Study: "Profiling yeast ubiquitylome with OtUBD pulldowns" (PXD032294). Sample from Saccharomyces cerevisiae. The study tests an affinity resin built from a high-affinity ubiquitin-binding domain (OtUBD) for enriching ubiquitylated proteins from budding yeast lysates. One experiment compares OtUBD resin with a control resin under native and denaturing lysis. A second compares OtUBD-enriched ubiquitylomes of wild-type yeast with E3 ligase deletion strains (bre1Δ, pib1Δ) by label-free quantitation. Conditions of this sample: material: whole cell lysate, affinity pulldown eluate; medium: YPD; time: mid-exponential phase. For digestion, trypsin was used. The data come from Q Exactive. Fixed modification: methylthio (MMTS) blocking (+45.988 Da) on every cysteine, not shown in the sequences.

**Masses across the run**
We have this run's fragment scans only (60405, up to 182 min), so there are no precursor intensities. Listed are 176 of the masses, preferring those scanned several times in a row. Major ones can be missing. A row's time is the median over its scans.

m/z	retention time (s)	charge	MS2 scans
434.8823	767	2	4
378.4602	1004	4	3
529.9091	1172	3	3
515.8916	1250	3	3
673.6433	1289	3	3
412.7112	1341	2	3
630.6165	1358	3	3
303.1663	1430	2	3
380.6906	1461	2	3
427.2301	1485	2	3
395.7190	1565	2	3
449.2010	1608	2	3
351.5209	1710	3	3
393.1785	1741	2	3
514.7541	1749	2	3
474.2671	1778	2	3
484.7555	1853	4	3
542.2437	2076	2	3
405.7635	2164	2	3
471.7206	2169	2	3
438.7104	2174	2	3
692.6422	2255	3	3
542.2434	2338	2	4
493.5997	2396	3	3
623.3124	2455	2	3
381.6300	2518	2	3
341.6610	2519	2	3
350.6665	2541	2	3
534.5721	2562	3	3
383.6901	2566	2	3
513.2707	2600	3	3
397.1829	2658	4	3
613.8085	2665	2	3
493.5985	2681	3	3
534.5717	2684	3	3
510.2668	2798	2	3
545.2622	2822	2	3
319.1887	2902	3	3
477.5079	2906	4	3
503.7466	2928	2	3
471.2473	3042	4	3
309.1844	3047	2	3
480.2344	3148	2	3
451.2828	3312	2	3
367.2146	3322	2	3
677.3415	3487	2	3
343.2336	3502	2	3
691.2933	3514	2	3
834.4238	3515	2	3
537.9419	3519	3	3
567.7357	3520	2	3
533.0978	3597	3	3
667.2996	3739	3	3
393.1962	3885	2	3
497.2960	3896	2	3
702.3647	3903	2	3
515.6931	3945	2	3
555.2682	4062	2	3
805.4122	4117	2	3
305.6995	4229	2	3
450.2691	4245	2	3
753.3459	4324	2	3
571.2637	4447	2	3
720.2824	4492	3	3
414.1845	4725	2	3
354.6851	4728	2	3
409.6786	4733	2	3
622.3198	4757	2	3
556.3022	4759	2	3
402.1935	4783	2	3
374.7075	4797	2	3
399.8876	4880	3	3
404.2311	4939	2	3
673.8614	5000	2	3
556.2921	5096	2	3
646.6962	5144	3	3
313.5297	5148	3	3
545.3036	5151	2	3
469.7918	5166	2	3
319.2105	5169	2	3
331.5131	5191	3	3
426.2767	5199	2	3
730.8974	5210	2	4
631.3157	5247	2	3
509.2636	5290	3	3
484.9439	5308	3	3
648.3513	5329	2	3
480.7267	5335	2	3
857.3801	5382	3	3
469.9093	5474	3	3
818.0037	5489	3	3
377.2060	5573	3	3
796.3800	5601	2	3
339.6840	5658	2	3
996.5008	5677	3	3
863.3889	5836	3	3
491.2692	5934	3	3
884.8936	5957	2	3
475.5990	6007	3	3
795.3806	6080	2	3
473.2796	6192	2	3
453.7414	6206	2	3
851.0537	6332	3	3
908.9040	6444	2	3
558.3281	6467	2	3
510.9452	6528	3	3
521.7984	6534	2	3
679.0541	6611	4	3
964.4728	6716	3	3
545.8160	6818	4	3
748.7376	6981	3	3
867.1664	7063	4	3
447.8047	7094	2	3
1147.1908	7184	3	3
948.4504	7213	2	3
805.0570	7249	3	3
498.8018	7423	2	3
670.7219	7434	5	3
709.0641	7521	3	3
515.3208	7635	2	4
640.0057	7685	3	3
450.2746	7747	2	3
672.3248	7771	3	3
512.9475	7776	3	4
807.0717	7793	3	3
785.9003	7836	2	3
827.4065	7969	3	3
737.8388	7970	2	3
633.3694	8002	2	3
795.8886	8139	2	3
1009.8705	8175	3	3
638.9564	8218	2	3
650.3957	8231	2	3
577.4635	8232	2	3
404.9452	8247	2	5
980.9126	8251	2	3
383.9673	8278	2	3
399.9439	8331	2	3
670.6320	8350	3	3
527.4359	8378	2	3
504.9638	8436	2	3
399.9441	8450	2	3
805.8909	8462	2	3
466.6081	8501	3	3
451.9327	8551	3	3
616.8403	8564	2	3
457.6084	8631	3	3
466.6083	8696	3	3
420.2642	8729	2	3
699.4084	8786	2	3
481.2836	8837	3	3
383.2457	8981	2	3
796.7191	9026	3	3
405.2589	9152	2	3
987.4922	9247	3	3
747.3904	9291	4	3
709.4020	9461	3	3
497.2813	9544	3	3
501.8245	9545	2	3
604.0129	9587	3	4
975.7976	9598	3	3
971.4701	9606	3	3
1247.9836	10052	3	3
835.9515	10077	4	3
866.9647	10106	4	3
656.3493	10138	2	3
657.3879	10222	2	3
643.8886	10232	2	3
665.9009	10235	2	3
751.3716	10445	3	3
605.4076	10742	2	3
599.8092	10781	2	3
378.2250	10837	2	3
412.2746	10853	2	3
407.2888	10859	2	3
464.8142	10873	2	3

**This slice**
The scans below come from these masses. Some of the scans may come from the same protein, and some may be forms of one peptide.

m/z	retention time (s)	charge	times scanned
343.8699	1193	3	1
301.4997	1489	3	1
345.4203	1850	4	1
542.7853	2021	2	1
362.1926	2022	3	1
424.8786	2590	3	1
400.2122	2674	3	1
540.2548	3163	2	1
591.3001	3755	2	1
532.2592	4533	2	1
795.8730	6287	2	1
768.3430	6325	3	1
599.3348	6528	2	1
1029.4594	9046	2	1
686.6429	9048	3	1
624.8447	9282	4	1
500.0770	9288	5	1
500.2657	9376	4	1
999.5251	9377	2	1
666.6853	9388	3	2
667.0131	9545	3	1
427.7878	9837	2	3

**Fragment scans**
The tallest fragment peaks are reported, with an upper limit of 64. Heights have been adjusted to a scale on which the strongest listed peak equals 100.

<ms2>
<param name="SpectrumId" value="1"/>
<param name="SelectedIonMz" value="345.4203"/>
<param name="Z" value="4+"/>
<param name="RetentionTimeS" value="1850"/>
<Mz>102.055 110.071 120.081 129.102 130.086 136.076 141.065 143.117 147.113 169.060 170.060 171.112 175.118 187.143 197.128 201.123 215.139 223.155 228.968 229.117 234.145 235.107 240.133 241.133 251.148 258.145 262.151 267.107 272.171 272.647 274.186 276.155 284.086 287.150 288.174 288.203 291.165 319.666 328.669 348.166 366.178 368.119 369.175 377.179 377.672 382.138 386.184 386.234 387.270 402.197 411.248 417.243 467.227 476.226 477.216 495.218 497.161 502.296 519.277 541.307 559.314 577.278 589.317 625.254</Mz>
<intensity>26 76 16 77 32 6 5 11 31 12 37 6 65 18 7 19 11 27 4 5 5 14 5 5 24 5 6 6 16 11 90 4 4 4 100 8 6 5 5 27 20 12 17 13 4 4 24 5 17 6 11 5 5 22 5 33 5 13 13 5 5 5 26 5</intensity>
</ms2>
Fragment matches:
- 147.113: y1+
- 541.307: y4+
- 328.669: y5++
- 386.184: y6++
- 251.148: b2+
- 366.178: b3+
- 495.218: b4+
- 129.102: y1-H2O+
- 130.086: y1-NH3+
- 386.234: y3-H2O+
- 262.151: y4-H2O++
- 319.666: y5-H2O++
- 377.179: y6-H2O++
- 377.672: y6-NH3++
- 348.166: b3-H2O+
- 223.155: a2+
- 368.119: int DDH
- 497.161: int DDHE
- 102.055: Imm-E
- 110.071: Imm-H
Proposed sequence: HIDELDDHEKK
ID confidence: 0.98
Other possibilities: none found

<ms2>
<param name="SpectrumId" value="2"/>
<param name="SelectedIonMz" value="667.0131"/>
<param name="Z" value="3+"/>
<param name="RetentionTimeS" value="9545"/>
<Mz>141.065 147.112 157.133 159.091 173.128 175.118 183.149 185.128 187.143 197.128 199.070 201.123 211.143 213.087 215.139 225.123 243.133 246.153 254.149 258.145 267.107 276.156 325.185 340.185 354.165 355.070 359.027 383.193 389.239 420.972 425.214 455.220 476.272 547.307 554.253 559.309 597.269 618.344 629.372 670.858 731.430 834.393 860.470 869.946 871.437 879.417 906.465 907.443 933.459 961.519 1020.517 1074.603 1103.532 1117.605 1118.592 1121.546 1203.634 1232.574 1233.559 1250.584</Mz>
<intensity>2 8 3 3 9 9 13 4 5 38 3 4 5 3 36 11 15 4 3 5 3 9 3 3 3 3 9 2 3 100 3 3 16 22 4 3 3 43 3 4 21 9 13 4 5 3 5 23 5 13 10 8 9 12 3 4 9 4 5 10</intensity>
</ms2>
Fragment matches:
- 147.112: y1+
- 276.156: y2+
- 389.239: y3+
- 476.272: y4+
- 547.307: y5+
- 618.344: y6+
- 731.430: y7+
- 860.470: y8+
- 961.519: y9+
- 1074.603: y10+
- 1203.634: y11+
- 670.858: y12++
- 243.133: b2+
- 258.145: y2-H2O+
- 869.946: y16-H2O++
- 225.123: b2-H2O+
- 354.165: b3-H2O+
- 1121.546: b10-H2O+
- 1250.584: b11-H2O+
- 215.139: a2+
- 157.133: int IA-CO
- 173.128: int SI-CO
- 185.128: int IA
- 201.123: int SI
- 267.107: int HE
- 425.214: int SSIH
Proposed sequence: ELESSIHELTEIAASLQ(+0.98)K
ID confidence: 0.99
Other possibilities: none found

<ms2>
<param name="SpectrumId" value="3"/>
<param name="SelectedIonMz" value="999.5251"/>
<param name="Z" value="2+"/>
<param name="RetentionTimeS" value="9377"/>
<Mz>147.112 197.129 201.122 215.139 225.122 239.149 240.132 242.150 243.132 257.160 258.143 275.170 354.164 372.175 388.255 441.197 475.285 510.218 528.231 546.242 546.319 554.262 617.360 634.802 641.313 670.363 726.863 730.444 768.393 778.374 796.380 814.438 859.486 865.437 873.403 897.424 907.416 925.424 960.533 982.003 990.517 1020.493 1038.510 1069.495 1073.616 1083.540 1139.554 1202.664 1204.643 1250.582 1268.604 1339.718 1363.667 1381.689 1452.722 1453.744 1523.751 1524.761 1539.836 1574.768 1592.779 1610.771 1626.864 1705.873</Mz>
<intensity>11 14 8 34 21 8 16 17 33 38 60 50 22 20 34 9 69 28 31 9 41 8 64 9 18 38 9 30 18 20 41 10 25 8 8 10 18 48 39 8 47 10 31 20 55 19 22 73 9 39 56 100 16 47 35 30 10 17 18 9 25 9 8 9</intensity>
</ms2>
Compared with scan 2, the neutral mass is about 0.98 Da lighter. The peaks in common include scan 2's b2+ and y1+. Moved by the same mass: scan 2's y2+ to 275.170, y3+ to 388.255, y4+ to 475.285, y5+ to 546.319, y6+ to 617.360.
Fragment matches:
- 147.112: y1+
- 275.170: y2+
- 388.255: y3+
- 475.285: y4+
- 546.319: y5+
- 617.360: y6+
- 730.444: y7+
- 859.486: y8+
- 960.533: y9+
- 1073.616: y10+
- 1202.664: y11+
- 1339.718: y12+
- 670.363: y12++
- 1539.836: y14+
- 1626.864: y15+
- 243.132: b2+
- 372.175: b3+
- 546.242: b5+
- 796.380: b7+
- 925.424: b8+
- 1038.510: b9+
- 1139.554: b10+
- 1268.604: b11+
- 634.802: b11++
- 1381.689: b12+
- 1452.722: b13+
- 726.863: b13++
- 1523.751: b14+
- 257.160: y2-H2O+
- 258.143: y2-NH3+
- 225.122: b2-H2O+
- 354.164: b3-H2O+
- 441.197: b4-H2O+
- 528.231: b5-H2O+
- 641.313: b6-H2O+
- 778.374: b7-H2O+
- 907.416: b8-H2O+
- 1020.493: b9-H2O+
- 1250.582: b11-H2O+
- 1363.667: b12-H2O+
- 1592.779: b15-H2O+
- 1705.873: b16-H2O+
- 215.139: a2+
- 897.424: a8+
- 990.517: prec-H2O++
- 201.122: int SI
- 242.150: int LQ
- 1524.761: b14+ 13C
Proposed sequence: ELESSIHELTEIAASLQK
ID confidence: 0.99
Other possibilities: none found

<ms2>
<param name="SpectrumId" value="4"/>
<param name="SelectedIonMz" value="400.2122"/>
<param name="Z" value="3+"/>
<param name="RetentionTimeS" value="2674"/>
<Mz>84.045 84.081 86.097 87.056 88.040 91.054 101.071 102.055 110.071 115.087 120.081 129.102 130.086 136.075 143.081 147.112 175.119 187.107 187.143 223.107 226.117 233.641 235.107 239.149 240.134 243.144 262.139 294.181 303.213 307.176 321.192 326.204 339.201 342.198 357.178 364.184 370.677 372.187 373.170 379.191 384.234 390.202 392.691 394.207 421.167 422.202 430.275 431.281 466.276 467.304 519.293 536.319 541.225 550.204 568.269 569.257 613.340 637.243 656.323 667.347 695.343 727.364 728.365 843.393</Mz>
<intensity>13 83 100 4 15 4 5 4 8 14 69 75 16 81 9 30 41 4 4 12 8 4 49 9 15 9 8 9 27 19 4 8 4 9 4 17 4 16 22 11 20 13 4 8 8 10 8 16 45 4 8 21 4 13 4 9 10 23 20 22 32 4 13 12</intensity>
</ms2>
Fragment matches:
- 175.119: y1+
- 303.213: y2+
- 466.276: y3+
- 233.641: y3++
- 613.340: y4+
- 307.176: y4++
- 728.365: y5+
- 843.393: y6+
- 422.202: y6++
- 239.149: b2-H2O+
- 240.134: b2-NH3+
- 120.081: b2-H2O++
- 339.201: b3-NH3+
- 568.269: b5-H2O+
- 569.257: b5-NH3+
- 101.071: a1+
- 394.207: prec-H2O+++
- 84.045: Imm-Q-NH3
- 84.081: Imm-K-NH3
- 88.040: Imm-D
- 136.075: Imm-Y
Proposed sequence: QKVDDFYKR
ID confidence: 0.99
Other possibilities: none found

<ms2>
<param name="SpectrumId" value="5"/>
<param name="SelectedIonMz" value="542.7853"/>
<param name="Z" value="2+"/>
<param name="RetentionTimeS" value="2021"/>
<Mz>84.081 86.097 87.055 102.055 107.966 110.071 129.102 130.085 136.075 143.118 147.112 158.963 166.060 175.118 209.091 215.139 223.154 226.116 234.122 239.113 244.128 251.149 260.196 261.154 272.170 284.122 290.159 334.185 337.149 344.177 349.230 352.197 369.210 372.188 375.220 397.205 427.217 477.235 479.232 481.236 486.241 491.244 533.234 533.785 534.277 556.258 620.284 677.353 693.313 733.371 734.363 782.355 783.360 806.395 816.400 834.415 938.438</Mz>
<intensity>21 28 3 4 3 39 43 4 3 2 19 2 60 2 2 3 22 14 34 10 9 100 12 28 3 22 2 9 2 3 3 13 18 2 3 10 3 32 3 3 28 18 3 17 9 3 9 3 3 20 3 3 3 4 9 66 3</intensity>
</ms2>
Fragment matches:
- 147.112: y1+
- 261.154: y2+
- 491.244: y4+
- 620.284: y5+
- 733.371: y6+
- 834.415: y7+
- 486.241: y8++
- 251.149: b2+
- 352.197: b3+
- 129.102: y1-H2O+
- 130.085: y1-NH3+
- 244.128: y2-NH3+
- 372.188: y3-H2O+
- 816.400: y7-H2O+
- 477.235: y8-H2O++
- 334.185: b3-H2O+
- 677.353: b6-H2O+
- 806.395: b7-H2O+
- 223.154: a2+
- 215.139: int TL
- 239.113: int HT
- 344.177: int TLE
- 481.236: int HTLE
- 84.081: Imm-K-NH3
- 86.097: Imm-L/I
- 87.055: Imm-N
- 102.055: Imm-E
- 110.071: Imm-H
Proposed sequence: IHTLETENK
ID confidence: 0.99
Other possibilities: none found

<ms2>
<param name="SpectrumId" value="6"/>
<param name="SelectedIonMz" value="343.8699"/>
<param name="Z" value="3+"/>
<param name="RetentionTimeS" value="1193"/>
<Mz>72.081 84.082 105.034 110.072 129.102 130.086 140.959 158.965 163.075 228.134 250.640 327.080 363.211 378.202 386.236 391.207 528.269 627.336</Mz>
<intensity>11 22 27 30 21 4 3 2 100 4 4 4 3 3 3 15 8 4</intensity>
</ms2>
Fragment matches:
- 391.207: b3+
- 528.269: b4+
- 627.336: b5+
- 378.202: b6++
- 129.102: y1-H2O+
- 130.086: y1-NH3+
- 386.236: y3-NH3+
- 363.211: a3+
- 72.081: Imm-V
- 84.082: Imm-K-NH3
- 110.072: Imm-H
Proposed sequence: RSFHVQKK
ID confidence: 0.98
Other possibilities: none found

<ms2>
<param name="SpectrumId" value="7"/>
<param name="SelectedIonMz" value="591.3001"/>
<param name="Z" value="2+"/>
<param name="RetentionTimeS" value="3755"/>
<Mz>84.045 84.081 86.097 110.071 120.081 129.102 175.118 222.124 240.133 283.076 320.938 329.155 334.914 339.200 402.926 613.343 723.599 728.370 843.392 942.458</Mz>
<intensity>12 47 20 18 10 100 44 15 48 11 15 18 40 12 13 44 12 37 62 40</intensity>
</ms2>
Relative to scan 4, this peptide measures about 17.03 Da lighter. Shared peaks include that scan's y1+, y4+, y5+ and y6+.
Fragment matches:
- 175.118: y1+
- 613.343: y4+
- 728.370: y5+
- 843.392: y6+
- 942.458: y7+
- 240.133: b2+
- 339.200: b3+
- 222.124: b2-H2O+
- 84.045: a1+
- 84.081: Imm-K-NH3
- 120.081: Imm-F
Proposed sequence: (-17.03)-QKVDDFYKR
ID confidence: 0.99
Other possibilities: none found

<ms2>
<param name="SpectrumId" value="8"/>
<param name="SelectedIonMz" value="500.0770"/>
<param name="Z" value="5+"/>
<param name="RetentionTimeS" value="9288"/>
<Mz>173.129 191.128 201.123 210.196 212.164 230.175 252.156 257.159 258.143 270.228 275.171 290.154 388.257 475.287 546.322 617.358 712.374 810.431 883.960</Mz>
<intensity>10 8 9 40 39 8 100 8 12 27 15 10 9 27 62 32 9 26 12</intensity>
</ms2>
Relative to scan 3, this peptide measures about 498.31 Da heavier. The peaks in common include scan 3's y2+, y3+, y4+, y5+ and y6+. Moved by the same mass, divided by the ion's charge: scan 3's b11++ to 883.960 (b15++ here).
Fragment matches:
- 275.171: y2+
- 388.257: y3+
- 475.287: y4+
- 546.322: y5+
- 617.358: y6+
- 712.374: b12++
- 883.960: b15++
- 257.159: y2-H2O+
- 258.143: y2-NH3+
- 810.431: b14-H2O++
- 173.129: int SI-CO
- 201.123: int SI
Proposed sequence: LKEKELESSIHELTEIAASLQK
ID confidence: 0.90
Other possibilities: none found

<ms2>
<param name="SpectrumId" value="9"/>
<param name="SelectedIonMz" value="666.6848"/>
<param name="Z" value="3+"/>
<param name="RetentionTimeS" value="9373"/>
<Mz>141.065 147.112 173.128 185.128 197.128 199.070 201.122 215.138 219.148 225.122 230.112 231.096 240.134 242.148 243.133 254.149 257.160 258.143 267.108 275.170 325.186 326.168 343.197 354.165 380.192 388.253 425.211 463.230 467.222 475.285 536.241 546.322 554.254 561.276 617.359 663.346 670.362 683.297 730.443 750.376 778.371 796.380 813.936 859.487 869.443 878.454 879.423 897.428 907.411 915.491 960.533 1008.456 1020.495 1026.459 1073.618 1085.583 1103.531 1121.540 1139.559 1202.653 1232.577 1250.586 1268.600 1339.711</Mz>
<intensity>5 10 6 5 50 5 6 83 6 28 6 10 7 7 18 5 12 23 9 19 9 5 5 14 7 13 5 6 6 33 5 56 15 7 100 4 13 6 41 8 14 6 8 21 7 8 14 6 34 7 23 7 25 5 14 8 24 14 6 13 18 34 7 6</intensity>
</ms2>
Same neutral mass as scan 3, at another charge and at about the same time. The peaks in common include scan 3's y6+, y7+, y8+, y9+, y10+, y11+, y12+ and y12++.
Fragment matches:
- 147.112: y1+
- 275.170: y2+
- 388.253: y3+
- 475.285: y4+
- 546.322: y5+
- 617.359: y6+
- 730.443: y7+
- 859.487: y8+
- 960.533: y9+
- 1073.618: y10+
- 1202.653: y11+
- 1339.711: y12+
- 670.362: y12++
- 813.936: y15++
- 878.454: y16++
- 243.133: b2+
- 796.380: b7+
- 1139.559: b10+
- 1268.600: b11+
- 257.160: y2-H2O+
- 258.143: y2-NH3+
- 869.443: y16-H2O++
- 225.122: b2-H2O+
- 354.165: b3-H2O+
- 778.371: b7-H2O+
- 907.411: b8-H2O+
- 1020.495: b9-H2O+
- 1121.540: b10-H2O+
- 561.276: b10-H2O++
- 1250.586: b11-H2O+
- 215.138: a2+
- 173.128: int SI-CO
- 185.128: int IA
- 201.122: int SI
- 230.112: int AAS
- 231.096: int TE
- 242.148: int LQ
- 267.108: int HE
- 343.197: int IAAS
- 380.192: int IHE
- 425.211: int SSIH
- 467.222: int SIHE
Proposed sequence: ELESSIHELTEIAASLQK
ID confidence: 0.99
Other possibilities: none found

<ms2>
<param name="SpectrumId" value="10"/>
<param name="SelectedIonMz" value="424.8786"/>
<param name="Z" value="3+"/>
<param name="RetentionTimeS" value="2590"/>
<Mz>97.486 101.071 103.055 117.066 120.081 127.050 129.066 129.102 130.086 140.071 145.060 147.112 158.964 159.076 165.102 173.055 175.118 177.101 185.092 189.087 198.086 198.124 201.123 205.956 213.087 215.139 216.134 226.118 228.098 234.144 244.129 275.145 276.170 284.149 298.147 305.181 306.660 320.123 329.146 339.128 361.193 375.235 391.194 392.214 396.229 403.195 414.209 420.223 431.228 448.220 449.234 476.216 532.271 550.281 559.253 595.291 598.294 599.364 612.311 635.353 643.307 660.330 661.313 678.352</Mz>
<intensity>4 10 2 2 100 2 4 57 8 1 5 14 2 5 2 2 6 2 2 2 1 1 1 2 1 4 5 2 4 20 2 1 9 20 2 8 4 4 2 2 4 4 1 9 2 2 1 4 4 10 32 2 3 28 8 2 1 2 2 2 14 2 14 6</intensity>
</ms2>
Fragment matches:
- 147.112: y1+
- 234.144: y2+
- 305.181: y3+
- 392.214: y4+
- 449.234: y5+
- 550.281: y6+
- 276.170: b2+
- 391.194: b3+
- 448.220: b4+
- 595.291: b5+
- 298.147: b5++
- 129.102: y1-H2O+
- 130.086: y1-NH3+
- 216.134: y2-H2O+
- 431.228: y5-H2O+
- 532.271: y6-H2O+
- 660.330: y7-H2O+
- 661.313: y7-NH3+
- 476.216: b9-NH3++
- 420.223: a4+
- 117.066: int GS-CO
- 127.050: int GS-H2O
- 145.060: int GS
- 159.076: int TG
- 173.055: int N(+0.98)G
- 244.129: int KN(+0.98)
- 320.123: int N(+0.98)GF
- 101.071: Imm-Q
- 120.081: Imm-F
Proposed sequence: FKN(+0.98)GFQTGSASK
ID confidence: 0.98
Other possibilities: none found

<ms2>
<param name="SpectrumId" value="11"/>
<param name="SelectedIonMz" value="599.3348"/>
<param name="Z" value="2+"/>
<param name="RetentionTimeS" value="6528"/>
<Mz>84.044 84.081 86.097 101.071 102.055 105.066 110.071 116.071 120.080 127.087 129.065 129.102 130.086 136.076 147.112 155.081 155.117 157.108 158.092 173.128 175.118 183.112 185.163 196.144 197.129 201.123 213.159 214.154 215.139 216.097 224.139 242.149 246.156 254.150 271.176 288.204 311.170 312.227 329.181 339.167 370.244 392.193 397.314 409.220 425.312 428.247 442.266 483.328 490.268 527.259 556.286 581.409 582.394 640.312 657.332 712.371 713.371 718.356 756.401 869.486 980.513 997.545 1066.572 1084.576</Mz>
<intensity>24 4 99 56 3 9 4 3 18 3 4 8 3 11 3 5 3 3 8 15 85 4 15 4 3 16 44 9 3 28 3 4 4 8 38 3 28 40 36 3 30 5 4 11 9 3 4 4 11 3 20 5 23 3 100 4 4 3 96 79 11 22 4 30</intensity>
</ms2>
Fragment matches:
- 175.118: y1+
- 246.156: y2+
- 409.220: y3+
- 556.286: y4+
- 657.332: y5+
- 756.401: y6+
- 869.486: y7+
- 997.545: y8+
- 1084.576: y9+
- 201.123: b2+
- 329.181: b3+
- 442.266: b4+
- 157.108: y1-H2O+
- 158.092: y1-NH3+
- 392.193: y3-NH3+
- 640.312: y5-NH3+
- 980.513: y8-NH3+
- 490.268: y8-H2O++
- 1066.572: y9-H2O+
- 183.112: b2-H2O+
- 311.170: b3-H2O+
- 173.128: a2+
- 185.163: int LV-CO
- 213.159: int LV
- 214.154: int QL-CO
- 216.097: int SQ
- 242.149: int QL
- 428.247: int SQLV
- 84.044: Imm-Q-NH3
- 86.097: Imm-L/I
- 101.071: Imm-Q
- 120.080: Imm-F
- 136.076: Imm-Y
Proposed sequence: ISQLVTFYAR
ID confidence: 0.99
Other possibilities: none found

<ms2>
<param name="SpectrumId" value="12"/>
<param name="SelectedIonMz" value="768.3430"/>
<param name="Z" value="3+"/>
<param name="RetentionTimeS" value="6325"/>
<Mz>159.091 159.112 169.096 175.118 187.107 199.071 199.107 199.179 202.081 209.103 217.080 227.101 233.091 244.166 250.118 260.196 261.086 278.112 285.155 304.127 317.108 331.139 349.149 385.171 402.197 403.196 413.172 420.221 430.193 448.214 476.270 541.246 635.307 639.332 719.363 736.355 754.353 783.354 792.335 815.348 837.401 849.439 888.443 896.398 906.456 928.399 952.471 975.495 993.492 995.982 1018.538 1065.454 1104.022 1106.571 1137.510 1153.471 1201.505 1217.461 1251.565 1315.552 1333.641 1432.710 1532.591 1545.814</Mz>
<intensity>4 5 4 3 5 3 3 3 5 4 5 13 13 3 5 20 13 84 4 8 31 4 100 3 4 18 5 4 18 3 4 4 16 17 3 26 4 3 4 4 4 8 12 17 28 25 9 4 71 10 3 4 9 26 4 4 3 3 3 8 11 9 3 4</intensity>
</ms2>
Fragment matches:
- 260.196: y2+
- 476.270: y4+
- 639.332: y5+
- 754.353: y6+
- 1201.505: y9+
- 1315.552: y10+
- 815.348: y12++
- 928.399: y14++
- 278.112: b2+
- 349.149: b3+
- 448.214: b4+
- 736.355: y6-H2O+
- 1137.510: y9-CH4SO+
- 1251.565: y10-CH4SO+
- 783.354: y12-CH4SO++
- 896.398: y14-CH4SO++
- 261.086: b2-NH3+
- 331.139: b3-H2O+
- 250.118: a2+
- 420.221: a4+
- 199.071: int SE-H2O
- 199.107: int PE-CO
- 217.080: int SE
- 227.101: int PE
- 285.155: int NAV
- 792.335: int PEWQNH
- 159.091: Imm-W
Proposed sequence: YNAVPEWQNHYM(+15.99)DYSELK
ID confidence: 0.99
Other possibilities: none found

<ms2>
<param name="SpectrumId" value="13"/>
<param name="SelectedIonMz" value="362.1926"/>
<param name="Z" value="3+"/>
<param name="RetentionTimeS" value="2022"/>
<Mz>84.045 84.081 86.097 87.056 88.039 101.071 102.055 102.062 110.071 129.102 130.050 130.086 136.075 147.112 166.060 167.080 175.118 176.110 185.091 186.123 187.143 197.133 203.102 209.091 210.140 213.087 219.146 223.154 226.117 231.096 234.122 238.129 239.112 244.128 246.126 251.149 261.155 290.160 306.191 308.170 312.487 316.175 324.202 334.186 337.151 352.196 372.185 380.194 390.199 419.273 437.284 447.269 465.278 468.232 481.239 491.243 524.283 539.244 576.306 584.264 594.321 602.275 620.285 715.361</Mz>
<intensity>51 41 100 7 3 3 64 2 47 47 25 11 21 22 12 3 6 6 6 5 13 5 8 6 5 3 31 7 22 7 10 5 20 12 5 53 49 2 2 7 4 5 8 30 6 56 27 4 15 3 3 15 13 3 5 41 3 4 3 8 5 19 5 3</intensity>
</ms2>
The same neutral mass as scan 5, at another charge and at about the same time. Recurring here: scan 5's b2+, b3+, y1+, y2+, y4+ and y5+.
Fragment matches:
- 147.112: y1+
- 261.155: y2+
- 390.199: y3+
- 491.243: y4+
- 246.126: y4++
- 620.285: y5+
- 251.149: b2+
- 352.196: b3+
- 465.278: b4+
- 594.321: b5+
- 129.102: y1-H2O+
- 130.086: y1-NH3+
- 244.128: y2-NH3+
- 372.185: y3-H2O+
- 602.275: y5-H2O+
- 715.361: y6-H2O+
- 334.186: b3-H2O+
- 447.269: b4-H2O+
- 576.306: b5-H2O+
- 223.154: a2+
- 324.202: a3+
- 437.284: a4+
- 203.102: int ET-CO
- 213.087: int ET-H2O
- 231.096: int ET
- 239.112: int HT
- 481.239: int HTLE
- 84.045: Imm-E-H2O
- 84.081: Imm-K-NH3
- 86.097: Imm-L/I
- 87.056: Imm-N
- 102.055: Imm-E
- 110.071: Imm-H
Proposed sequence: IHTLETENK
ID confidence: 0.99
Other possibilities: none found

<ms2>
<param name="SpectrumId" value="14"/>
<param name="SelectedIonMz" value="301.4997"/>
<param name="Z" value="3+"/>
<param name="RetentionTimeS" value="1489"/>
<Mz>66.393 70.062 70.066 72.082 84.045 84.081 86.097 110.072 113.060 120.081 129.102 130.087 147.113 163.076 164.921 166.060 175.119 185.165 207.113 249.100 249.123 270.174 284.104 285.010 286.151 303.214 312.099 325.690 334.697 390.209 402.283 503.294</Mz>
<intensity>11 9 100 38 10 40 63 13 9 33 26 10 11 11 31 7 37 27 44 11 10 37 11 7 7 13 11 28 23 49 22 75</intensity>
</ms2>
Fragment matches:
- 175.119: y1+
- 303.214: y2+
- 402.283: y3+
- 270.174: y4++
- 334.697: y5++
- 325.690: y5-H2O++
- 207.113: a2+
- 72.082: Imm-V
- 84.045: Imm-E-H2O
- 84.081: Imm-K-NH3
- 110.072: Imm-H
- 120.081: Imm-F
Proposed sequence: SFEHVKR
ID confidence: 0.99
Other possibilities: none found

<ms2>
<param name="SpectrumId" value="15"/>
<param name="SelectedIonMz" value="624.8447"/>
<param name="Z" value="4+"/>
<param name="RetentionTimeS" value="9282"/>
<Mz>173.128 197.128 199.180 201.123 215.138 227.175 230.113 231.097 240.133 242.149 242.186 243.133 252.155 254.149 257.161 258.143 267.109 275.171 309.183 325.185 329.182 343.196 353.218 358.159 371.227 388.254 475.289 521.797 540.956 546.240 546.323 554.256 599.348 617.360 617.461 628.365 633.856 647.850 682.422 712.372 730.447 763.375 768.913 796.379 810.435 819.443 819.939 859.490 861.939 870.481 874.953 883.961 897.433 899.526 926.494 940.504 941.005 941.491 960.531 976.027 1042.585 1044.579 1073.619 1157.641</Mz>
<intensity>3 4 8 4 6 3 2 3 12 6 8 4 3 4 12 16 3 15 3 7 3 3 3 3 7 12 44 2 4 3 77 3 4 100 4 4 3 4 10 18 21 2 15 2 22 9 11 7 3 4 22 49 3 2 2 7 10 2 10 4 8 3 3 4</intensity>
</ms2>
Same neutral mass as scan 8, at another charge and at about the same time. Recurring here: scan 8's b12++, b15++, y2+, y3+, y4+, y5+ and y6+.
Fragment matches:
- 275.171: y2+
- 388.254: y3+
- 475.289: y4+
- 546.323: y5+
- 617.360: y6+
- 309.183: y6++
- 730.447: y7+
- 859.490: y8+
- 960.531: y9+
- 1073.619: y10+
- 242.186: b2+
- 371.227: b3+
- 628.365: b5+
- 870.481: b7+
- 1157.641: b10+
- 647.850: b11++
- 712.372: b12++
- 768.913: b13++
- 819.443: b14++
- 883.961: b15++
- 940.504: b16++
- 976.027: b17++
- 257.161: y2-H2O+
- 258.143: y2-NH3+
- 599.348: y6-H2O+
- 926.494: y17-NH3++
- 353.218: b3-H2O+
- 810.435: b14-H2O++
- 874.953: b15-H2O++
- 173.128: int SI-CO
- 197.128: int LT-H2O
- 201.123: int SI
- 215.138: int LT
- 230.113: int AAS
- 231.097: int TE
- 242.149: int LQ
- 243.133: int EL
- 267.109: int HE
- 329.182: int SLQ
- 343.196: int IAAS
- 819.939: b14++ 13C
- 941.005: b16++ 13C
Proposed sequence: LKEKELESSIHELTEIAASLQK
ID confidence: 0.99
Other possibilities: none found

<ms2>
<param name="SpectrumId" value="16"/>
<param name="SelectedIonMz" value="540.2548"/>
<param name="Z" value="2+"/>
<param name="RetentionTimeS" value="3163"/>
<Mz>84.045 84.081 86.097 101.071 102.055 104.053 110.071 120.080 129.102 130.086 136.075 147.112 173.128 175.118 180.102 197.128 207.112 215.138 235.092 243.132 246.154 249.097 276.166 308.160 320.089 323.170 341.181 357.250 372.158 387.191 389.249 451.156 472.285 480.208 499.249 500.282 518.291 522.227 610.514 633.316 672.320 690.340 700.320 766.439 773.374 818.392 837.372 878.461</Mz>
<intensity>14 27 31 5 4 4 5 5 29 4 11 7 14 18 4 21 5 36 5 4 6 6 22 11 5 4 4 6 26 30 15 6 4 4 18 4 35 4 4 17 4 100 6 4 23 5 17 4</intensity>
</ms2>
Fragment matches:
- 175.118: y1+
- 276.166: y2+
- 389.249: y3+
- 518.291: y4+
- 633.316: y5+
- 690.340: y6+
- 837.372: y7+
- 243.132: b2+
- 500.282: y4-H2O+
- 308.160: y5-H2O++
- 773.374: y7-CH4SO+
- 372.158: b3-H2O+
- 102.055: a1+
- 215.138: a2+
- 320.089: int M(+15.99)GD
- 84.045: Imm-E-H2O
- 86.097: Imm-L/I
- 104.053: Imm-M
Proposed sequence: ELM(+15.99)GDELTR
ID confidence: 0.99
Other possibilities: none found

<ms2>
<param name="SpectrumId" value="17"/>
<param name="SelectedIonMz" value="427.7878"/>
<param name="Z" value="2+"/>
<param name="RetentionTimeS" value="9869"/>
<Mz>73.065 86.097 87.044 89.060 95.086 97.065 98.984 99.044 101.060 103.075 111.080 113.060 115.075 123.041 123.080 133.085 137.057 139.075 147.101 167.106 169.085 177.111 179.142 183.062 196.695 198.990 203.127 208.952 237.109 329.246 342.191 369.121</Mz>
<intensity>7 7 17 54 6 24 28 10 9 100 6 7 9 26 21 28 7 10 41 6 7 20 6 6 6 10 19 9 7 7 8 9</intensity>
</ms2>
Fragment matches: no assignments
Proposed sequence: unassigned

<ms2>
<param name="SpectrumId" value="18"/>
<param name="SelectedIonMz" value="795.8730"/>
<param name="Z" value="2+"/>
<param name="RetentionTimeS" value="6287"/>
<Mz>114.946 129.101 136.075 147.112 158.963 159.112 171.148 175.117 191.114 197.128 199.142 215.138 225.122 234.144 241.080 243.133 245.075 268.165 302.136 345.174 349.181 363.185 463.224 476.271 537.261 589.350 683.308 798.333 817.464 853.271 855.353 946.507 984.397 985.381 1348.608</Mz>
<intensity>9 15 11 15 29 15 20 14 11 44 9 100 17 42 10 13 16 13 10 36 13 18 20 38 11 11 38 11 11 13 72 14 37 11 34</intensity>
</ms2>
Fragment matches:
- 147.112: y1+
- 234.144: y2+
- 363.185: y3+
- 476.271: y4+
- 589.350: y5+
- 817.464: y7+
- 946.507: y8+
- 1348.608: y12+
- 243.133: b2+
- 129.101: y1-H2O+
- 345.174: y3-H2O+
- 225.122: b2-H2O+
- 215.138: a2+
- 245.075: int DE
Proposed sequence: ELGDDDEDLLIQ(+0.98)SK
ID confidence: 0.99
Other possibilities: none found

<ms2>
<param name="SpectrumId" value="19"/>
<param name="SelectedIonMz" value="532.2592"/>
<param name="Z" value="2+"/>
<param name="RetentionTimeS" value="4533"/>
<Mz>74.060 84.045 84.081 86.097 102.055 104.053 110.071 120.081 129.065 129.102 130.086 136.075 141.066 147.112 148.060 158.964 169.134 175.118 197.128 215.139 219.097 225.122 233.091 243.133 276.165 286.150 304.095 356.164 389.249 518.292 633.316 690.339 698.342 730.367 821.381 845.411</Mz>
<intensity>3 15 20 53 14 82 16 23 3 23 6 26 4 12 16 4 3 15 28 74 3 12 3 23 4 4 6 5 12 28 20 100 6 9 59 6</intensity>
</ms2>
Compared with scan 16, the neutral mass is about 15.99 Da lighter. Recurring here: scan 16's b2+, y1+, y2+, y3+, y4+, y5+ and y6+. Moved by the same mass: scan 16's y7+ to 821.381.
Fragment matches:
- 175.118: y1+
- 276.165: y2+
- 389.249: y3+
- 518.292: y4+
- 633.316: y5+
- 690.339: y6+
- 821.381: y7+
- 243.133: b2+
- 225.122: b2-H2O+
- 356.164: b3-H2O+
- 102.055: a1+
- 215.139: a2+
- 304.095: int MGD
- 74.060: Imm-T
- 84.045: Imm-E-H2O
- 86.097: Imm-L/I
- 104.053: Imm-M
Proposed sequence: ELMGDELTR
ID confidence: 0.99
Other possibilities: none found

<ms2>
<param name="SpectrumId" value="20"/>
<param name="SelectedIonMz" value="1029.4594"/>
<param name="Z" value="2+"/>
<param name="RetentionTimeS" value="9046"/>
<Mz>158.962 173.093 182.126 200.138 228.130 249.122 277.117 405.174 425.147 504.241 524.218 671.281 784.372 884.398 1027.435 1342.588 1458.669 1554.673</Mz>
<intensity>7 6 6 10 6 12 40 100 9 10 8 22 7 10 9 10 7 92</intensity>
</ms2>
Fragment matches:
- 425.147: y3+
- 524.218: y4+
- 671.281: y5+
- 784.372: y6+
- 1027.435: y8+
- 1342.588: y11+
- 1554.673: y13+
- 277.117: b2+
- 405.174: b3+
- 504.241: b4+
- 249.122: a2+
Proposed sequence: FEQVPDSLDDQIFVCEK
ID confidence: 0.99
Other possibilities: none found

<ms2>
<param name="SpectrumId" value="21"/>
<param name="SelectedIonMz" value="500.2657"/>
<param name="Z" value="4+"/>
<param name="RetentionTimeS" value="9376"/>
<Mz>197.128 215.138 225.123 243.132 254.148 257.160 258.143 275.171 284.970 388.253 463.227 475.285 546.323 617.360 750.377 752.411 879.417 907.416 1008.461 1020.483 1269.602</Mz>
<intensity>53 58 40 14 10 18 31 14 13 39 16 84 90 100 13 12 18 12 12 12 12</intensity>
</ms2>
Same neutral mass as scan 9, at another charge and at about the same time. The peaks in common include scan 9's b2+, y2+, y3+, y4+, y5+ and y6+.
Fragment matches:
- 275.171: y2+
- 388.253: y3+
- 475.285: y4+
- 546.323: y5+
- 617.360: y6+
- 243.132: b2+
- 257.160: y2-H2O+
- 258.143: y2-NH3+
- 225.123: b2-H2O+
- 907.416: b8-H2O+
- 215.138: a2+
Proposed sequence: ELESSIHELTEIAASLQK
ID confidence: 0.90
Other possibilities: none found

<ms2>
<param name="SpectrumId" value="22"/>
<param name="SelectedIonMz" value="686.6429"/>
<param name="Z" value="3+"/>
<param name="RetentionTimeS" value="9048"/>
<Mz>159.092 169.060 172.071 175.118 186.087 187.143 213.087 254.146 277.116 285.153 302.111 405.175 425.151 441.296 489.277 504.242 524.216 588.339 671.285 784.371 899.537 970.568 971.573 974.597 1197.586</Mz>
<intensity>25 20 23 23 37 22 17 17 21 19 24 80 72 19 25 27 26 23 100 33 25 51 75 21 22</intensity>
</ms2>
Same neutral mass as scan 20, at another charge and at about the same time. Shared peaks include that scan's b2+, b3+, b4+, y3+, y4+, y5+ and y6+.
Fragment matches:
- 425.151: y3+
- 524.216: y4+
- 671.285: y5+
- 784.371: y6+
- 277.116: b2+
- 405.175: b3+
- 504.242: b4+
- 213.087: int PD
Proposed sequence: FEQVPDSLDDQIFVCEK
ID confidence: 0.90
Other possibilities: none found

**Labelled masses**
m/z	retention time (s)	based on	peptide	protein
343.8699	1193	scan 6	RSFHVQKK	RPL37A (or a close relative)
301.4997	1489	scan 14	SFEHVKR	DBF2
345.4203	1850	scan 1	HIDELDDHEKK	DYS1
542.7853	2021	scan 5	IHTLETENK	MET4
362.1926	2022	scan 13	IHTLETENK	MET4
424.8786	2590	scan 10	FKN(+0.98)GFQTGSASK	RPL37A
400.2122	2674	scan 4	QKVDDFYKR	PHO90
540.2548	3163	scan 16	ELM(+15.99)GDELTR	RPN6
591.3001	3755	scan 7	(-17.03)-QKVDDFYKR	PHO90
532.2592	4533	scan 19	ELMGDELTR	RPN6
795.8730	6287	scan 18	ELGDDDEDLLIQ(+0.98)SK	MET4
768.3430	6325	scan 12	YNAVPEWQNHYM(+15.99)DYSELK	PHO90
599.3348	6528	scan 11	ISQLVTFYAR	PHO90
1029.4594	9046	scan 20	FEQVPDSLDDQIFVCEK	RPN6
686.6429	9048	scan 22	FEQVPDSLDDQIFVCEK	RPN6
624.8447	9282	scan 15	LKEKELESSIHELTEIAASLQK	MET4
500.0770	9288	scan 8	LKEKELESSIHELTEIAASLQK	MET4
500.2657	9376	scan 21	ELESSIHELTEIAASLQK	MET4
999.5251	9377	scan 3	ELESSIHELTEIAASLQK	MET4
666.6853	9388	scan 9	ELESSIHELTEIAASLQK	MET4
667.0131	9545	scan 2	ELESSIHELTEIAASLQ(+0.98)K	MET4
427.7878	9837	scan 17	unknown	-

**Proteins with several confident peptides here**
- Scans 2, 3, 5, 8, 9, 13, 15, 18 and 21: 4 peptides of Transcriptional activator of sulfur metabolism MET4 (MET4, P32389). These scans cover residues 588-601, 609-630 and 632-640 of its 672 residues.
- Scans 4, 7, 11 and 12: 3 peptides of Low-affinity phosphate transporter PHO90 (PHO90, P39535). These scans cover residues 9-26, 148-156 and 311-320 of its 881 residues.
- Scans 6 and 10: 2 peptides of Large ribosomal subunit protein eL37A (RPL37A, P49166). These scans cover residues 25-32 and 74-85 of its 88 residues. 1 of the peptides could also come from a close relative.
- Scans 16, 19, 20 and 22: 2 peptides of 26S proteasome regulatory subunit RPN6 (RPN6, Q12377). These scans cover residues 104-120 and 324-332 of its 434 residues.